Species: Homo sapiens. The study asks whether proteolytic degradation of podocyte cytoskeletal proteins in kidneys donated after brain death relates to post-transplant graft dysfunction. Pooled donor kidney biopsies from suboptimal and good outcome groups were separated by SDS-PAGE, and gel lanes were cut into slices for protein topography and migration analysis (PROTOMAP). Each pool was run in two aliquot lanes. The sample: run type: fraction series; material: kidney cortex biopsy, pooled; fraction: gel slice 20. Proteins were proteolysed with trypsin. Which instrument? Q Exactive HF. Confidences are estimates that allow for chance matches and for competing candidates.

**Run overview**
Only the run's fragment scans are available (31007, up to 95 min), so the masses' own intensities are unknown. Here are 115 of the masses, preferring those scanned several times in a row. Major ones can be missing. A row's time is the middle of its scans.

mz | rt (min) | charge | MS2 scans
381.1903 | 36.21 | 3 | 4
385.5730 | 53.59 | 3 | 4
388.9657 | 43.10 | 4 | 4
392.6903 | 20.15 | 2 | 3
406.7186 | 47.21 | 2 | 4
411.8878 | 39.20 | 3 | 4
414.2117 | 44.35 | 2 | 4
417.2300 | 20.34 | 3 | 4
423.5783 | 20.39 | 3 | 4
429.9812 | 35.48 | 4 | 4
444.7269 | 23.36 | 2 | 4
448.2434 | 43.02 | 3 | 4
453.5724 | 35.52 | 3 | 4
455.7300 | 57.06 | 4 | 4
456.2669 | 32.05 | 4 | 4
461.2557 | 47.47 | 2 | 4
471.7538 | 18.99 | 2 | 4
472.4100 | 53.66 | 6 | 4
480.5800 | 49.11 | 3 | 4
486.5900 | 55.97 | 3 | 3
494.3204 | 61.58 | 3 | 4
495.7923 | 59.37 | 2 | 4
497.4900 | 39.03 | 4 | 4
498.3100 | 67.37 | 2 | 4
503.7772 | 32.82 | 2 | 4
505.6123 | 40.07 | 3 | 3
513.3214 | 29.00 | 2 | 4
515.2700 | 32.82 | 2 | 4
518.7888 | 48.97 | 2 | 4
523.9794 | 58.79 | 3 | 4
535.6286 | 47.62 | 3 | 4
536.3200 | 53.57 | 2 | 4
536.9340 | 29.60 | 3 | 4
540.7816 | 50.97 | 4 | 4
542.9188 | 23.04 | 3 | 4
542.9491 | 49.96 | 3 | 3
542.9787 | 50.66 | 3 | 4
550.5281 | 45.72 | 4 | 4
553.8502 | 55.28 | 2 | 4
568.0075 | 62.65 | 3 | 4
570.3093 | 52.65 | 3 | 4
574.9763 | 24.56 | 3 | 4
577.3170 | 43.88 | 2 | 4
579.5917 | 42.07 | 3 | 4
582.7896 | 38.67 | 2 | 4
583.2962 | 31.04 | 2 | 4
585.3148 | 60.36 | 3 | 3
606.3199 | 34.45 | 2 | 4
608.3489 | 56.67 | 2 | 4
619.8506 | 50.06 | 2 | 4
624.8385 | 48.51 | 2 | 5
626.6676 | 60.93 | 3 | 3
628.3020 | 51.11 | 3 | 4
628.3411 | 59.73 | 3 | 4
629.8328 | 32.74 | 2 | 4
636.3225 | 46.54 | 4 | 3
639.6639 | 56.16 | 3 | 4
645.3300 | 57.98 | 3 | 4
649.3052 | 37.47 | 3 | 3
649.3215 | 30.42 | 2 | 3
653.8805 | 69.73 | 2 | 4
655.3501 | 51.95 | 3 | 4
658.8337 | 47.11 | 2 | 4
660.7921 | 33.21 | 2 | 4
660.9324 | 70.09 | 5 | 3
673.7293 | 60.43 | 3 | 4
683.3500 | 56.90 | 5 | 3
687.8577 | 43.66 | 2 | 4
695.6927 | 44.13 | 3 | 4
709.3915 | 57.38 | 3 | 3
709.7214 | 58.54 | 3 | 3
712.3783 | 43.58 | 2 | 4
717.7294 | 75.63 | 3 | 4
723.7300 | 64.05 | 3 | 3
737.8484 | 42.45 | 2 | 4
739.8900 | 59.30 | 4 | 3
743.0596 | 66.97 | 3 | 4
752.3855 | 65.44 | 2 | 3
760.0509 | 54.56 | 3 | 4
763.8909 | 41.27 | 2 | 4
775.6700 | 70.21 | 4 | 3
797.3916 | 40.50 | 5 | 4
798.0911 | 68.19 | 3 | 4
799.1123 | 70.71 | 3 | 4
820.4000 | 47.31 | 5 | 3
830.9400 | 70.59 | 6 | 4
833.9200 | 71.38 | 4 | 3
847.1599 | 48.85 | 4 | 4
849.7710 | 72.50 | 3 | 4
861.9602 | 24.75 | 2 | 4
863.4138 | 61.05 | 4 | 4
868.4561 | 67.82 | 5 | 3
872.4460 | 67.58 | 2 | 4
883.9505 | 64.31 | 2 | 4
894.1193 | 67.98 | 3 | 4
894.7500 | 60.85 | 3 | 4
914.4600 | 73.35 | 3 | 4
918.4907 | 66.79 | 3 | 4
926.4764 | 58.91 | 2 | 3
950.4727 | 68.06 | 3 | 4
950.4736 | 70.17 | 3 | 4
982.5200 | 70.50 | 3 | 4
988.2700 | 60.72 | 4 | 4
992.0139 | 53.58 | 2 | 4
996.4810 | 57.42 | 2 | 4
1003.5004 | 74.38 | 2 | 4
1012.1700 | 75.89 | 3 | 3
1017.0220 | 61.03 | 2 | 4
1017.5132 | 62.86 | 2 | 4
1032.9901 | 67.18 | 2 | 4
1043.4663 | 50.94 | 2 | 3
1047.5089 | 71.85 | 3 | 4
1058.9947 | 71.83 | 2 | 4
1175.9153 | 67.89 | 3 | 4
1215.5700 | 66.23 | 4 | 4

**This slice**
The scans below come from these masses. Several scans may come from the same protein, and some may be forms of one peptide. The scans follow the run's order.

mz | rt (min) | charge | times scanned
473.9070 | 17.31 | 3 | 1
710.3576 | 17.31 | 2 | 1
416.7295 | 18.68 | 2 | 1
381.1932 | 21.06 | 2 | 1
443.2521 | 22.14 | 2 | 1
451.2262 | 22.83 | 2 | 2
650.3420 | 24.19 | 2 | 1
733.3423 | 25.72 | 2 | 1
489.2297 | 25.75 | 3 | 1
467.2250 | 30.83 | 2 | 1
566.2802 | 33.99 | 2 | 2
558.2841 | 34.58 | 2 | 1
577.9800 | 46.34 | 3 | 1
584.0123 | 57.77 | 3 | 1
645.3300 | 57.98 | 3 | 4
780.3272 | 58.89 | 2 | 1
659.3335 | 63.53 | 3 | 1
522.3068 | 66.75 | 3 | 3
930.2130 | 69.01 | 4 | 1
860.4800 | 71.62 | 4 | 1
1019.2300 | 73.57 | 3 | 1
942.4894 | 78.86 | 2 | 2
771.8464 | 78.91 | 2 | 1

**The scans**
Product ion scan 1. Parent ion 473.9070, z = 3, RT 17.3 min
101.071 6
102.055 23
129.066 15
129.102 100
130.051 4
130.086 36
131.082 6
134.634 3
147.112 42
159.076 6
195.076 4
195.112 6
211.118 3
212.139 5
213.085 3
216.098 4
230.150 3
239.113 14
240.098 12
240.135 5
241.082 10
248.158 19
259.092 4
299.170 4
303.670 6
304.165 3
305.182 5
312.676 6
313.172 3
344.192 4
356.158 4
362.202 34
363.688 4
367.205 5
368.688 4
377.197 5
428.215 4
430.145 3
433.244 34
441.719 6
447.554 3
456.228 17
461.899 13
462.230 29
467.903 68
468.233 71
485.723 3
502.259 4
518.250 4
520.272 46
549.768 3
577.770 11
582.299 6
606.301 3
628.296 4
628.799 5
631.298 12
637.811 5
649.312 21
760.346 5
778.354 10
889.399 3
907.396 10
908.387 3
Possible identities:
1. QQKKEEESAGGTK (99%)
Source protein: NEDD8-conjugating enzyme Ubc12 (UBE2M, P61081)
Peak identities:
a_1: 101.07
imm(E): 102.06
internal AG: 129.07
y_1-H2O: 129.10
y_1-NH3: 130.09
internal SA-CO: 131.08
y_1: 147.11
internal SA: 159.08
internal SAG: 216.10
y_2-H2O: 230.15
b_2-H2O: 239.11
b_2-NH3: 240.10
internal EE-H2O: 241.08
y_2: 248.16
internal EE: 259.09
y_3: 305.18
b_5-H2O++: 312.68
b_5-NH3++: 313.17
y_4-H2O: 344.19
y_4: 362.20
b_3-H2O: 367.21
b_6-H2O++: 377.20
y_5: 433.24
b_7-H2O++: 441.72
precursor-H2O+++: 467.90
precursor-NH3+++: 468.23
b_8-NH3++: 485.72
y_6-H2O: 502.26
y_10++: 518.25
y_6: 520.27
b_11-H2O++: 577.77
y_11++: 582.30
b_12-H2O++: 628.30
b_12-H2O++ M+1: 628.80
y_7-H2O: 631.30
y_12-NH3++: 637.81
y_7: 649.31
y_8-H2O: 760.35
y_8: 778.35
y_9: 907.40

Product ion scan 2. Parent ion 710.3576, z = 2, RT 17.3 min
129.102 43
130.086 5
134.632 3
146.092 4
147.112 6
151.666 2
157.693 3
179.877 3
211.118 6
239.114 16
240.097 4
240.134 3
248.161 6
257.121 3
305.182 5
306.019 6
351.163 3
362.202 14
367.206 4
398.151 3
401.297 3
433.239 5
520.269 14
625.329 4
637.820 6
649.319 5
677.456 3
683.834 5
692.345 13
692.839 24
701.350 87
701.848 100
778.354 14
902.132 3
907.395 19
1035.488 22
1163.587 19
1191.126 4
Same neutral mass as scan 1, in a different charge state and at about the same time. Shared peaks include scan 1's y_2, y_3, y_4, y_5, y_6, y_7, y_8 and y_9.
Possible identities:
1. QQKKEEESAGGTK (99%)
Source protein: NEDD8-conjugating enzyme Ubc12 (UBE2M, P61081)
Peak identities:
y_1-H2O: 129.10
y_1-NH3: 130.09
y_1: 147.11
b_2-H2O: 239.11
b_2-NH3: 240.10
y_2: 248.16
b_2: 257.12
y_3: 305.18
y_4: 362.20
b_3-H2O: 367.21
y_5: 433.24
y_6: 520.27
b_5-NH3: 625.33
y_12-NH3++: 637.82
y_7: 649.32
precursor-H2O++: 701.35
precursor-NH3++: 701.85
y_8: 778.35
y_9: 907.40
y_10: 1035.49
y_11: 1163.59

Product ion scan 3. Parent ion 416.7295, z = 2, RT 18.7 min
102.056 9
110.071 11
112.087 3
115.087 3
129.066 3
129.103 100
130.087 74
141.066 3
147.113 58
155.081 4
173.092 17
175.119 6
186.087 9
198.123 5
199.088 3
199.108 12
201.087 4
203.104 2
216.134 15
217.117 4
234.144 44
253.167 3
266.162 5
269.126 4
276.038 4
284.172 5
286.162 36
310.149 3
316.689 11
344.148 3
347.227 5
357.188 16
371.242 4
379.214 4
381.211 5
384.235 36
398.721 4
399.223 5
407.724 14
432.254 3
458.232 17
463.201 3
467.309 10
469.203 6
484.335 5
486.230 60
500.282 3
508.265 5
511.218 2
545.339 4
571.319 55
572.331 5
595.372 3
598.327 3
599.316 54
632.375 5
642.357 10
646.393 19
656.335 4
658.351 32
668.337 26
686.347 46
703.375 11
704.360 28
Possible identities:
1. AEREISK (99%)
Source protein: NADH dehydrogenase [ubiquinone] 1 alpha subcomplex assembly factor 4 (NDUFAF4, Q9P032) (or a close relative)
Peak identities:
imm(E): 102.06
imm(R-NH3): 112.09
y_1-H2O: 129.10
y_1-NH3: 130.09
y_1: 147.11
a_2: 173.09
b_2: 201.09
y_2-H2O: 216.13
y_2-NH3: 217.12
y_2: 234.14
y_5++: 316.69
y_3: 347.23
b_3: 357.19
y_6++: 381.21
precursor-H2O++: 407.72
b_4-NH3: 469.20
b_4: 486.23
a_5: 571.32
b_5: 599.32
y_5: 632.38
a_6: 658.35
b_6-H2O: 668.34
b_6: 686.35

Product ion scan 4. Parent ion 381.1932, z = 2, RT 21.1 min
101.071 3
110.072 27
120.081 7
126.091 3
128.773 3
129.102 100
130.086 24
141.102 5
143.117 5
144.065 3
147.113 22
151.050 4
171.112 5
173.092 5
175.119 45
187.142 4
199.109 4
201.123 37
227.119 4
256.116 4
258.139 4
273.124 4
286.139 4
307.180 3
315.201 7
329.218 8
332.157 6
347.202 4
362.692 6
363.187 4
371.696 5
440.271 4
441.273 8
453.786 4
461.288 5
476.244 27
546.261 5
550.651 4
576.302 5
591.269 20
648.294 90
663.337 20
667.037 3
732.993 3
Possible identities:
1. IGDETAR (99%)
Source protein: Transmembrane protein 11, mitochondrial (TMEM11, P17152)
Peak identities:
a_2: 143.12
b_2: 171.11
y_1: 175.12
b_3: 286.14
y_3: 347.20
y_4: 476.24
y_5: 591.27
y_6: 648.29

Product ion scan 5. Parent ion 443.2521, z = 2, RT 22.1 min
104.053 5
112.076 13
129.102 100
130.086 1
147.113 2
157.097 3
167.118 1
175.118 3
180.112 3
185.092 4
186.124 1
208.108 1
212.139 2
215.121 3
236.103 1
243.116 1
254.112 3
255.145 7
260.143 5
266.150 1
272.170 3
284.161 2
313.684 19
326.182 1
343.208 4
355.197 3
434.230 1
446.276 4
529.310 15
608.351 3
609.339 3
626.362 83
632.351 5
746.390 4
Possible identities:
1. MKPSVAPR (99%)
Source protein: NADH dehydrogenase [ubiquinone] 1 alpha subcomplex assembly factor 4 (NDUFAF4, Q9P032)
Peak identities:
imm(M): 104.05
internal PS-CO: 157.10
y_1: 175.12
internal PS: 185.09
b_2-NH3: 243.12
y_2-NH3: 255.15
b_2: 260.14
internal PSV-H2O: 266.15
y_2: 272.17
internal PSV: 284.16
y_6++: 313.68
y_3-NH3: 326.18
y_3: 343.21
internal PSVA: 355.20
y_5: 529.31
y_6-H2O: 608.35
y_6-NH3: 609.34
y_6: 626.36

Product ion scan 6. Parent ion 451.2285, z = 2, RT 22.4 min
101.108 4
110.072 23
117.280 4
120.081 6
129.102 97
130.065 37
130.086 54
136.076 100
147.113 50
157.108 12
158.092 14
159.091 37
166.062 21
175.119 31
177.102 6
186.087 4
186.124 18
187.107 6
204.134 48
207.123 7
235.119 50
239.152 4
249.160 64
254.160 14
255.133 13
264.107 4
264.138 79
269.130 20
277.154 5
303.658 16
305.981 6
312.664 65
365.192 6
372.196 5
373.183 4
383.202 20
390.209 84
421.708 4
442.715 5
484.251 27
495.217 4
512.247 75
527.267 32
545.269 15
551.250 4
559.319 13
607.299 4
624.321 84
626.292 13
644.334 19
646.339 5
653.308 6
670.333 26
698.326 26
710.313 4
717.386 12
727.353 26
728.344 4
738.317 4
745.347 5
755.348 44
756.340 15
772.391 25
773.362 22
Possible identities:
1. RPEEWGK (99%)
Source protein: Vacuolar protein-sorting-associated protein 25 (VPS25, Q9BRG1)
Peak identities:
imm(K): 101.11
y_1-H2O: 129.10
y_1-NH3: 130.09
y_1: 147.11
imm(W): 159.09
y_2-H2O: 186.12
y_2-NH3: 187.11
y_2: 204.13
b_2: 254.16
b_3-H2O: 365.19
y_6++: 373.18
b_3: 383.20
y_3: 390.21
precursor-NH3++: 442.72
a_4: 484.25
b_4-NH3: 495.22
b_4: 512.25
a_5: 670.33
b_5: 698.33
y_6-H2O: 727.35
b_6-NH3: 738.32
y_6: 745.35
b_6: 755.35

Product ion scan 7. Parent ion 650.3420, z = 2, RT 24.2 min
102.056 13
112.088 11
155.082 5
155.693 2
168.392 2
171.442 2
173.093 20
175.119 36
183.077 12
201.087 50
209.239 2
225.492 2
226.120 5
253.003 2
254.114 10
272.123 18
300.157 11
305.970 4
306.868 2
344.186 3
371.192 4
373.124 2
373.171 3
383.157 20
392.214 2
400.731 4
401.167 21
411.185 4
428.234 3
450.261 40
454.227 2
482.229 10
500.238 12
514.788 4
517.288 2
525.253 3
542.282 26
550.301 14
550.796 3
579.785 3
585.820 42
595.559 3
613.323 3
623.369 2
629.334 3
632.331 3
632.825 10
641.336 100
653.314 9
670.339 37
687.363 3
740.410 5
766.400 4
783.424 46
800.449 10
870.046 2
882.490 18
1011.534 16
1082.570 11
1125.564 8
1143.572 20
Possible identities:
1. EAAEVLQNNRR (99%)
Source protein: NEDD8-conjugating enzyme Ubc12 (UBE2M, P61081)
Peak identities:
a_1: 102.06
imm(R-NH3): 112.09
a_2: 173.09
y_1: 175.12
b_2-H2O: 183.08
b_2: 201.09
b_3-H2O: 254.11
b_3: 272.12
internal AEV: 300.16
y_5++: 344.19
internal AAEV: 371.19
a_4: 373.17
b_4-H2O: 383.16
y_6-NH3++: 392.21
y_6++: 400.73
b_4: 401.17
y_3-NH3: 428.23
y_7++: 450.26
b_5-H2O: 482.23
b_5: 500.24
y_8++: 514.79
y_4-NH3: 542.28
y_9++: 550.30
y_10++: 585.82
b_6: 613.32
precursor-H2O++: 641.34
y_5-NH3: 670.34
y_5: 687.36
y_6-NH3: 783.42
y_6: 800.45
y_7-NH3: 882.49
y_8-NH3: 1011.53
y_9-NH3: 1082.57
b_10: 1125.56

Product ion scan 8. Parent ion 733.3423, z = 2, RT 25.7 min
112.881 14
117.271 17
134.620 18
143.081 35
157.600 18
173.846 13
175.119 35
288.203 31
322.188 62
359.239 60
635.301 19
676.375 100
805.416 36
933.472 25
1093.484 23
Possible identities:
1. AAETC(+57.02)QEPKEFR (99%)
Source protein: NADH dehydrogenase [ubiquinone] 1 alpha subcomplex assembly factor 4 (NDUFAF4, Q9P032)
Peak identities:
b_2: 143.08
y_1: 175.12
y_2: 322.19
y_5: 676.38
y_6: 805.42
y_7: 933.47

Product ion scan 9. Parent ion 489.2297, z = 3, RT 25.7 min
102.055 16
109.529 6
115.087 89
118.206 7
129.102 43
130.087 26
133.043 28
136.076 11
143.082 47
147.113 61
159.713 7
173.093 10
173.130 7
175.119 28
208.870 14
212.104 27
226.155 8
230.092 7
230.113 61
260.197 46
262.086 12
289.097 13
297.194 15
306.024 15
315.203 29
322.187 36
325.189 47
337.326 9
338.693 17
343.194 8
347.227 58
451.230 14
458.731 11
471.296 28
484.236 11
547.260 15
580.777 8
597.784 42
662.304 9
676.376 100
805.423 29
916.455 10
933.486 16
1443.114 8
The same neutral mass as scan 8, in a different charge state and at about the same time. The peaks in common include scan 8's b_2, y_1, y_2, y_5, y_6 and y_7.
Possible identities:
1. AAETC(+57.02)QEPKEFR (99%)
Source protein: NADH dehydrogenase [ubiquinone] 1 alpha subcomplex assembly factor 4 (NDUFAF4, Q9P032)
Peak identities:
imm(E): 102.06
a_2: 115.09
imm(C(cam)): 133.04
b_2: 143.08
y_1: 175.12
internal PK: 226.16
internal TC(+57.02): 262.09
internal C(+57.02)Q: 289.10
y_2: 322.19
y_5++: 338.69
y_3: 451.23
y_7-NH3++: 458.73
y_8++: 547.26
y_9++: 597.78
y_10++: 662.30
y_5: 676.38
y_6: 805.42
y_7-NH3: 916.46
y_7: 933.49

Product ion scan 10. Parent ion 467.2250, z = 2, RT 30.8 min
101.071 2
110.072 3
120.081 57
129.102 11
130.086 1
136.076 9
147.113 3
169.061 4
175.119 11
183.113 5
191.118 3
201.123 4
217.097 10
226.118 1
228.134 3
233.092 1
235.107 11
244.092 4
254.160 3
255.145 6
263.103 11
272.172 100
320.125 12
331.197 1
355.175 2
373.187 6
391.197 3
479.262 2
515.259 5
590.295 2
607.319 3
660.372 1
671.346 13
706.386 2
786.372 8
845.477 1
Possible identities:
1. FDGVQDPR (99%)
Source protein: Membrane-associated progesterone receptor component 1 (PGRMC1, O00264)
Peak identities:
imm(Q): 101.07
imm(F): 120.08
y_1: 175.12
internal VQ: 228.13
a_2: 235.11
internal QD: 244.09
y_2-H2O: 254.16
y_2-NH3: 255.15
b_2: 263.10
y_2: 272.17
b_3: 320.13
y_4: 515.26
y_6: 671.35
y_7: 786.37

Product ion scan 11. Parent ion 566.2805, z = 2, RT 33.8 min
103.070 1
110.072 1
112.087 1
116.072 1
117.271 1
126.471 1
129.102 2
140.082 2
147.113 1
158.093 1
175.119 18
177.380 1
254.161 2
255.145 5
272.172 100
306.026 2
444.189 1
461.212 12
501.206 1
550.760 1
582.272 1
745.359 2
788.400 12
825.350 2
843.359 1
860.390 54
Compared with scan 10, the neutral mass is about 198.11 Da heavier. Shared peaks include scan 10's y_1 and y_2. Shifted by that mass: that scan's b_2 to 461.21 (b_3 here).
Possible identities:
1. (+42.01)-RFDGVQDPR (65%)
Source protein: Membrane-associated progesterone receptor component 1 (PGRMC1, O00264), if the peptide is right
Peak identities:
imm(R-NH3): 112.09
y_1-NH3: 158.09
y_1: 175.12
y_2-H2O: 254.16
y_2-NH3: 255.15
y_2: 272.17
b_3-NH3: 444.19
b_3: 461.21
b_4-NH3: 501.21
b_6: 745.36
b_7-NH3: 843.36
b_7: 860.39

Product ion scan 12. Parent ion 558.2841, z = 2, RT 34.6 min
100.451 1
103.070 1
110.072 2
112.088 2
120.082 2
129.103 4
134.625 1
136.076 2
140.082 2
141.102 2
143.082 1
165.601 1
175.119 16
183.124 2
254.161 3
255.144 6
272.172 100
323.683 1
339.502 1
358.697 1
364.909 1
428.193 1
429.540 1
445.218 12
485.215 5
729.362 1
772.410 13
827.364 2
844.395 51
Against scan 10, the neutral mass is about 182.12 Da heavier. Recurring here: that scan's y_1 and y_2. Moved by the same mass: that scan's b_2 to 445.22 (b_3 here).
Possible identities:
1. (+26.02)-RFDGVQDPR (85%)
Source protein: Membrane-associated progesterone receptor component 1 (PGRMC1, O00264)
Peak identities:
imm(R-NH3): 112.09
imm(F): 120.08
y_1: 175.12
b_1: 183.12
y_2-H2O: 254.16
y_2-NH3: 255.14
y_2: 272.17
b_3-NH3: 428.19
b_3: 445.22
b_4-NH3: 485.22
b_6: 729.36
b_7-NH3: 827.36
b_7: 844.40

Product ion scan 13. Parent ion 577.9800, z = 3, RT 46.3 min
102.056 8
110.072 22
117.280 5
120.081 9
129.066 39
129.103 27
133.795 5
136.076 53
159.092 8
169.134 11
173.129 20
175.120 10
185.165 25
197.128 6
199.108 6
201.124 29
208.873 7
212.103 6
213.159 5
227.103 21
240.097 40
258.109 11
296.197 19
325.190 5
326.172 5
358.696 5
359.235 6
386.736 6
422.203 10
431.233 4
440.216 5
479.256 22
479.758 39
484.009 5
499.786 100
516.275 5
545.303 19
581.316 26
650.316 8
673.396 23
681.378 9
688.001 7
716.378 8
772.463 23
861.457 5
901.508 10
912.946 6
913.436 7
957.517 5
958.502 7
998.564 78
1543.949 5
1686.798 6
Possible identities:
1. EQISLYPEVKGEIAR (99%)
Source protein: NADH dehydrogenase [ubiquinone] 1 alpha subcomplex assembly factor 4 (NDUFAF4, Q9P032)
Peak identities:
a_1: 102.06
imm(Y): 136.08
internal IS-CO: 173.13
y_1: 175.12
internal PE-CO: 199.11
internal IS: 201.12
internal PE: 227.10
b_2-H2O: 240.10
b_2: 258.11
internal PEV: 326.17
y_3: 359.24
y_7++: 386.74
b_4-H2O: 440.22
y_9++: 499.79
y_5: 545.30
y_10++: 581.32
y_6: 673.40
y_12++: 681.38
y_7: 772.46
y_8: 901.51
y_9: 998.56

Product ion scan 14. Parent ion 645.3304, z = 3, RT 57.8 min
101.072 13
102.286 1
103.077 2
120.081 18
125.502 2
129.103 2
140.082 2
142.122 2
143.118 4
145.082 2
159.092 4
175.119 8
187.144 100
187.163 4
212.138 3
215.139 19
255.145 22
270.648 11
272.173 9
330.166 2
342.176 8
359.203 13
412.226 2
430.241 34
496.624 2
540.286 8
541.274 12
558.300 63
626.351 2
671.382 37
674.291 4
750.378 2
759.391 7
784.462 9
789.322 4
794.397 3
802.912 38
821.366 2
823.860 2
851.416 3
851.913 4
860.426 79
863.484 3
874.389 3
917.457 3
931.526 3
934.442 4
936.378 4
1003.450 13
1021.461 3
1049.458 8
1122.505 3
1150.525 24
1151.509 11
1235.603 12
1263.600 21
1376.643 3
Possible identities:
1. TLDSWRDEFLIQASPR (99%)
Source protein: Ras-related protein Rab-7a (RAB7A, P51149)
Peak identities:
imm(Q): 101.07
imm(F): 120.08
imm(W): 159.09
y_1: 175.12
a_2: 187.14
b_2: 215.14
y_2-NH3: 255.15
y_5-H2O++: 270.65
y_2: 272.17
b_3: 330.17
y_3-NH3: 342.18
y_3: 359.20
y_4-H2O: 412.23
y_4: 430.24
y_5-H2O: 540.29
y_5-NH3: 541.27
y_5: 558.30
y_6: 671.38
y_7: 784.46
y_13-NH3++: 794.40
y_13++: 802.91
y_14-H2O++: 851.42
y_14-NH3++: 851.91
y_14++: 860.43
b_8: 1003.45
b_9: 1150.53
a_10: 1235.60
b_10: 1263.60

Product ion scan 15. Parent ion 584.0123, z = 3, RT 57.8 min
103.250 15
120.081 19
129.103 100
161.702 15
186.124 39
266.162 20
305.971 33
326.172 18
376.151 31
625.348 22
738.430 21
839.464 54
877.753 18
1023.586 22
Possible identities:
1. GKISIVEALTLLNNHK (90%)
Source protein: NADH dehydrogenase [ubiquinone] 1 alpha subcomplex assembly factor 4 (NDUFAF4, Q9P032)
Peak identities:
y_1-H2O: 129.10
b_2: 186.12
y_2-H2O: 266.16
y_5: 625.35
y_6: 738.43
y_7: 839.46
y_9: 1023.59

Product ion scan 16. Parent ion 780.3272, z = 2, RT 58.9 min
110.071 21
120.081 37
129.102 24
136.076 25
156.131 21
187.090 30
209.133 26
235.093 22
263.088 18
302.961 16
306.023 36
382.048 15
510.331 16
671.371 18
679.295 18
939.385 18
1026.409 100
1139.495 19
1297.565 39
Possible identities:
1. MMSAISC(+57.02)WMESAR (90%)
Source protein: Nicotinamide riboside kinase 1 (NMRK1, Q9NWW6)
Peak identities:
a_2: 235.09
b_2: 263.09
y_7: 939.39
y_8: 1026.41
y_9: 1139.50
y_11: 1297.57

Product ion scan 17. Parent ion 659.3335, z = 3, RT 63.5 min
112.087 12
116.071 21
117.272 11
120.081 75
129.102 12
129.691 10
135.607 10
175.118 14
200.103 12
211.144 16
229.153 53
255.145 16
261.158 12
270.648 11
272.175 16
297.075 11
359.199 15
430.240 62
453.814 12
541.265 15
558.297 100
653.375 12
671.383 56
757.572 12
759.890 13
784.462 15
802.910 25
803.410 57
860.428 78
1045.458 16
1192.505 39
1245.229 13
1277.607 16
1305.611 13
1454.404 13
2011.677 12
Relative to scan 14, this peptide measures about 42.01 Da heavier. Shared peaks include scan 14's y_2, y_3, y_4, y_5, y_6, y_7, y_13++ and y_14++. Shifted by that mass: scan 14's b_8 to 1045.46, b_10 to 1305.61.
Possible identities:
1. (+42.01)-TLDSWRDEFLIQASPR (85%)
Source protein: Ras-related protein Rab-7a (RAB7A, P51149)
Peak identities:
imm(R-NH3): 112.09
a_1: 116.07
imm(F): 120.08
y_1: 175.12
internal QA: 200.10
a_2: 229.15
y_2-NH3: 255.15
internal FL: 261.16
y_5-H2O++: 270.65
y_2: 272.18
y_3: 359.20
y_4: 430.24
y_5-NH3: 541.27
y_5: 558.30
y_6-H2O: 653.38
y_6: 671.38
y_7: 784.46
y_13++: 802.91
y_14++: 860.43
b_8: 1045.46
b_9: 1192.51
a_10: 1277.61
b_10: 1305.61

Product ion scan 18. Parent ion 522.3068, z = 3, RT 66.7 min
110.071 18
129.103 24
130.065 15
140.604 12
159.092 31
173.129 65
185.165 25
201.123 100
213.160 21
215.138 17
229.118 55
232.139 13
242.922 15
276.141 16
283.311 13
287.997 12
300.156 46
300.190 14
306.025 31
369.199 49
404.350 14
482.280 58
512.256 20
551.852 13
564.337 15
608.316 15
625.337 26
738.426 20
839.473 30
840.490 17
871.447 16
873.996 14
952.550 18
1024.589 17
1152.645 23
Compared with scan 15, this peptide measures about 185.12 Da lighter. The peaks in common include scan 15's y_5, y_6 and y_7.
Possible identities:
1. ISIVEALTLLNNHK (99%)
Source protein: NADH dehydrogenase [ubiquinone] 1 alpha subcomplex assembly factor 4 (NDUFAF4, Q9P032)
Peak identities:
imm(H): 110.07
y_1-H2O: 129.10
a_2: 173.13
b_2: 201.12
internal VEA: 300.16
internal SIV: 300.19
y_4: 512.26
y_5-NH3: 608.32
y_5: 625.34
y_6: 738.43
y_7: 839.47
y_8: 952.55
y_10: 1152.65

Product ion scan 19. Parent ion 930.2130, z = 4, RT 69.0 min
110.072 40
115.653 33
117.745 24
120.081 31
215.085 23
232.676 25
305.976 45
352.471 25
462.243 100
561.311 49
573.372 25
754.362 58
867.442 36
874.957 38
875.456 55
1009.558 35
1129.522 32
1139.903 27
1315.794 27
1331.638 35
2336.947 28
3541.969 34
Possible identities:
1. (+26.02)-LGQHVPTLHPTSEELTIAGMTFTTFDLGGHEQAR (35%)
Source protein: Small COPII coat GTPase SAR1A (SAR1A, Q9NR31), if the peptide is right
Peak identities:
imm(H): 110.07
imm(F): 120.08
b_4: 462.24
b_5: 561.31
y_7: 754.36
y_8: 867.44
b_16-H2O++: 874.96
b_16-NH3++: 875.46
b_9: 1009.56
y_10: 1129.52
y_12: 1331.64

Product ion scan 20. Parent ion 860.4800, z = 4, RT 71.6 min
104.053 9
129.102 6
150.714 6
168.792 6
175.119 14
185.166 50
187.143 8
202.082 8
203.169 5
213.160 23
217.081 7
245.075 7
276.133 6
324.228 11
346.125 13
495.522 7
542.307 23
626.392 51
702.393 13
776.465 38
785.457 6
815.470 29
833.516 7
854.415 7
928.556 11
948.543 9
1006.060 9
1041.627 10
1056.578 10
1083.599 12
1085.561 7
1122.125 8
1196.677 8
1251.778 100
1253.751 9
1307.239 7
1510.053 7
Possible identities:
1. LVESKVELNALMTDETISNVPILILGNKIDR selected as M+1 (50%)
2. LVESKVELNALMTDETISN(+0.98)VPILILGNKIDR (40%)
Source protein: Small COPII coat GTPase SAR1A (SAR1A, Q9NR31)
Peak identities under the best match:
imm(M): 104.05
y_1: 175.12
a_2: 185.17
internal SN: 202.08
b_2: 213.16
internal ES: 217.08
internal DE: 245.08
internal PIL: 324.23
internal TDE: 346.13
b_10++: 542.31
y_11++: 626.39
y_6: 702.39
y_14++: 776.47
y_7: 815.47
y_8: 928.56
y_9: 1041.63
b_10: 1083.60
b_20-NH3++: 1085.56
b_11: 1196.68
y_11: 1251.78

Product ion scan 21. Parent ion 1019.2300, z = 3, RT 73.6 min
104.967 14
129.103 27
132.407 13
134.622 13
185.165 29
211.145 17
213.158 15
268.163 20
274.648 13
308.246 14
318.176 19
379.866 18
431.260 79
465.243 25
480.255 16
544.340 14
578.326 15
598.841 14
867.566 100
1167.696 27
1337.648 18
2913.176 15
Possible identities:
1. LVESKVELNALMTDETISNVPILILGNK selected as M+2 (80%)
2. LVESKVELN(+0.98)ALMTDETISNVPILILGNK selected as M+1 (10%)
Source protein: Small COPII coat GTPase SAR1A (SAR1A, Q9NR31)
Peak identities under the best match:
y_1-H2O: 129.10
a_2: 185.17
b_2: 213.16
y_3: 318.18
y_4: 431.26
y_5: 544.34
b_11++: 598.84
y_8: 867.57
y_11: 1167.70

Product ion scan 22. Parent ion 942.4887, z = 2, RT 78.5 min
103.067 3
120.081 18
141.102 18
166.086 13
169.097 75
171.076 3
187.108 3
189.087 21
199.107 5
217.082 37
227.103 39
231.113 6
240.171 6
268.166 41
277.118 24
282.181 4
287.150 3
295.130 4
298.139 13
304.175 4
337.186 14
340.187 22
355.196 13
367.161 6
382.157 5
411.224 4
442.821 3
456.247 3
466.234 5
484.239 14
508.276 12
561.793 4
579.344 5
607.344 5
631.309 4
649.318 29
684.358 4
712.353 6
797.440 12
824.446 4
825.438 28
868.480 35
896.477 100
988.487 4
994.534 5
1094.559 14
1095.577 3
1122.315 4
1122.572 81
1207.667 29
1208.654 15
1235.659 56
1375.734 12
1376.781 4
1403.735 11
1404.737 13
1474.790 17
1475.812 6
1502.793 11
Possible identities:
1. FRFNFLAPELPAVSEF (99%)
Source protein: Trifunctional enzyme subunit beta, mitochondrial (HADHB, P55084)
Peak identities:
imm(F): 120.08
internal AP-CO: 141.10
y_1: 166.09
internal AP: 169.10
internal VS: 187.11
internal SE-CO: 189.09
internal PE-CO: 199.11
internal SE: 217.08
internal PE: 227.10
internal PAV: 268.17
y_2-H2O: 277.12
internal LAP: 282.18
b_2-NH3: 287.15
y_2: 295.13
internal APE: 298.14
b_2: 304.18
internal PEL: 340.19
internal PAVS: 355.20
y_3: 382.16
internal LAPE: 411.22
internal PAVSE: 484.24
internal PELPA: 508.28
b_9++: 561.79
internal PELPAV: 607.34
y_6-H2O: 631.31
y_6: 649.32
a_5: 684.36
b_5: 712.35
a_6: 797.44
b_6: 825.44
a_7: 868.48
b_7: 896.48
y_9: 988.49
b_9: 1122.57
a_10: 1207.67
b_10: 1235.66
b_12: 1403.74
b_12 M+1: 1404.74
b_13: 1502.79

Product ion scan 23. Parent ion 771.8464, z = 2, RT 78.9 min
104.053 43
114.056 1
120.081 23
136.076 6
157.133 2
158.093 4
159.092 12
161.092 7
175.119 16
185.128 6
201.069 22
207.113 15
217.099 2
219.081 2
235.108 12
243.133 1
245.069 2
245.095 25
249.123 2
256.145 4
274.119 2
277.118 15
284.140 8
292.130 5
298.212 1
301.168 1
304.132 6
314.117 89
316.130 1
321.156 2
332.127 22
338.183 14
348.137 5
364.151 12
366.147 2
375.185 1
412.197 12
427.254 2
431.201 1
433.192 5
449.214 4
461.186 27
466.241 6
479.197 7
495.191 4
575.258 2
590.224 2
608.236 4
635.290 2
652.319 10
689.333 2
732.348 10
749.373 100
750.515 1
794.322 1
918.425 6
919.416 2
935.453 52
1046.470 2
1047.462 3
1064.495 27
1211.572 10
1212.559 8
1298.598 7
Possible identities:
1. (+42.01)-AMSFEWPWQYR (99%)
Source protein: Vacuolar protein-sorting-associated protein 25 (VPS25, Q9BRG1)
Peak identities:
imm(M): 104.05
b_1: 114.06
imm(F): 120.08
imm(Y): 136.08
y_1-NH3: 158.09
imm(W): 159.09
y_1: 175.12
internal MS-H2O: 201.07
internal SF-CO: 207.11
a_2: 217.10
internal MS: 219.08
internal SF: 235.11
b_2: 245.10
internal FE-CO: 249.12
internal WP-CO: 256.15
internal FE: 277.12
internal WP: 284.14
internal QY: 292.13
a_3: 304.13
b_3-H2O: 314.12
internal EW: 316.13
y_2-NH3: 321.16
b_3: 332.13
y_2: 338.18
internal MSF-H2O: 348.14
internal SFE: 364.15
internal MSF: 366.15
internal PWQ: 412.20
y_3-NH3: 449.21
b_4-H2O: 461.19
y_3: 466.24
b_4: 479.20
internal MSFE: 495.19
internal PWQY: 575.26
b_5-H2O: 590.22
b_5: 608.24
y_4-NH3: 635.29
y_4: 652.32
y_5-NH3: 732.35
y_5: 749.37
b_6: 794.32
y_6-NH3: 918.43
y_6: 935.45
y_7-NH3: 1047.46
y_7: 1064.50
y_8: 1211.57
y_9: 1298.60

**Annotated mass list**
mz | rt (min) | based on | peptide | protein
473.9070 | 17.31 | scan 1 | QQKKEEESAGGTK | UBE2M
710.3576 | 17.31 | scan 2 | QQKKEEESAGGTK | UBE2M
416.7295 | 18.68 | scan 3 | AEREISK | NDUFAF4 (or a close relative)
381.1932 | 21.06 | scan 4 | IGDETAR | TMEM11
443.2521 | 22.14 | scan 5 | MKPSVAPR | NDUFAF4
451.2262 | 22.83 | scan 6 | RPEEWGK | VPS25
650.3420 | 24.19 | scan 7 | EAAEVLQNNRR | UBE2M
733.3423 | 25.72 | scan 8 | AAETC(+57.02)QEPKEFR | NDUFAF4
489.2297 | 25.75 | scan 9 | AAETC(+57.02)QEPKEFR | NDUFAF4
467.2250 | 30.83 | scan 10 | FDGVQDPR | PGRMC1
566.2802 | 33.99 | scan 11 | (+42.01)-RFDGVQDPR (uncertain) | PGRMC1, if the peptide is right
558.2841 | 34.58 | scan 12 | (+26.02)-RFDGVQDPR | PGRMC1
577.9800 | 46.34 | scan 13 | EQISLYPEVKGEIAR | NDUFAF4
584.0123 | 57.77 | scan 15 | GKISIVEALTLLNNHK | NDUFAF4
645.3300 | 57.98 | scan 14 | TLDSWRDEFLIQASPR | RAB7A
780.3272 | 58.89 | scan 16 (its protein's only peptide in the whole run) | MMSAISC(+57.02)WMESAR | NMRK1 (rests on one peptide)
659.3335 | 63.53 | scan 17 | (+42.01)-TLDSWRDEFLIQASPR | RAB7A
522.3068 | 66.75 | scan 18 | ISIVEALTLLNNHK | NDUFAF4
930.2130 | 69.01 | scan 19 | (+26.02)-LGQHVPTLHPTSEELTIAGMTFTTFDLGGHEQAR (only a guess) | SAR1A, if the peptide is right
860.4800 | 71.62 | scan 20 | LVESKVELNALMTDETISNVPILILGNKIDR selected as M+1 (uncertain) | SAR1A
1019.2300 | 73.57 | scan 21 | LVESKVELNALMTDETISNVPILILGNK selected as M+2 (uncertain) | SAR1A
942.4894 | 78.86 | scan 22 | FRFNFLAPELPAVSEF | HADHB
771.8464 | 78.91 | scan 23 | (+42.01)-AMSFEWPWQYR | VPS25

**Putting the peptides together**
- Scans 1, 2 and 7: 2 peptides of NEDD8-conjugating enzyme Ubc12 (UBE2M, P61081). These scans cover residues 9-21 and 148-158 of its 183 residues.
- Scans 3, 5, 8, 9, 13, 15 and 18: 6 peptides of NADH dehydrogenase [ubiquinone] 1 alpha subcomplex assembly factor 4 (NDUFAF4, Q9P032). These scans cover residues 18-32, 42-56, 83-94 and 112-127 of its 175 residues. 1 of the peptides could also come from a close relative.
- Scans 6 and 23: 2 peptides of Vacuolar protein-sorting-associated protein 25 (VPS25, Q9BRG1). These scans cover residues 2-12 and 103-109 of its 176 residues.
- Scans 10 and 12: 2 peptides of Membrane-associated progesterone receptor component 1 (PGRMC1, O00264). These scans cover residues 80-88 of its 195 residues. Scan 11 may belong here too.
- Scans 20 and 21: 2 peptides of Small COPII coat GTPase SAR1A (SAR1A, Q9NR31). These scans cover residues 108-138 of its 198 residues. Scan 19 may belong here too.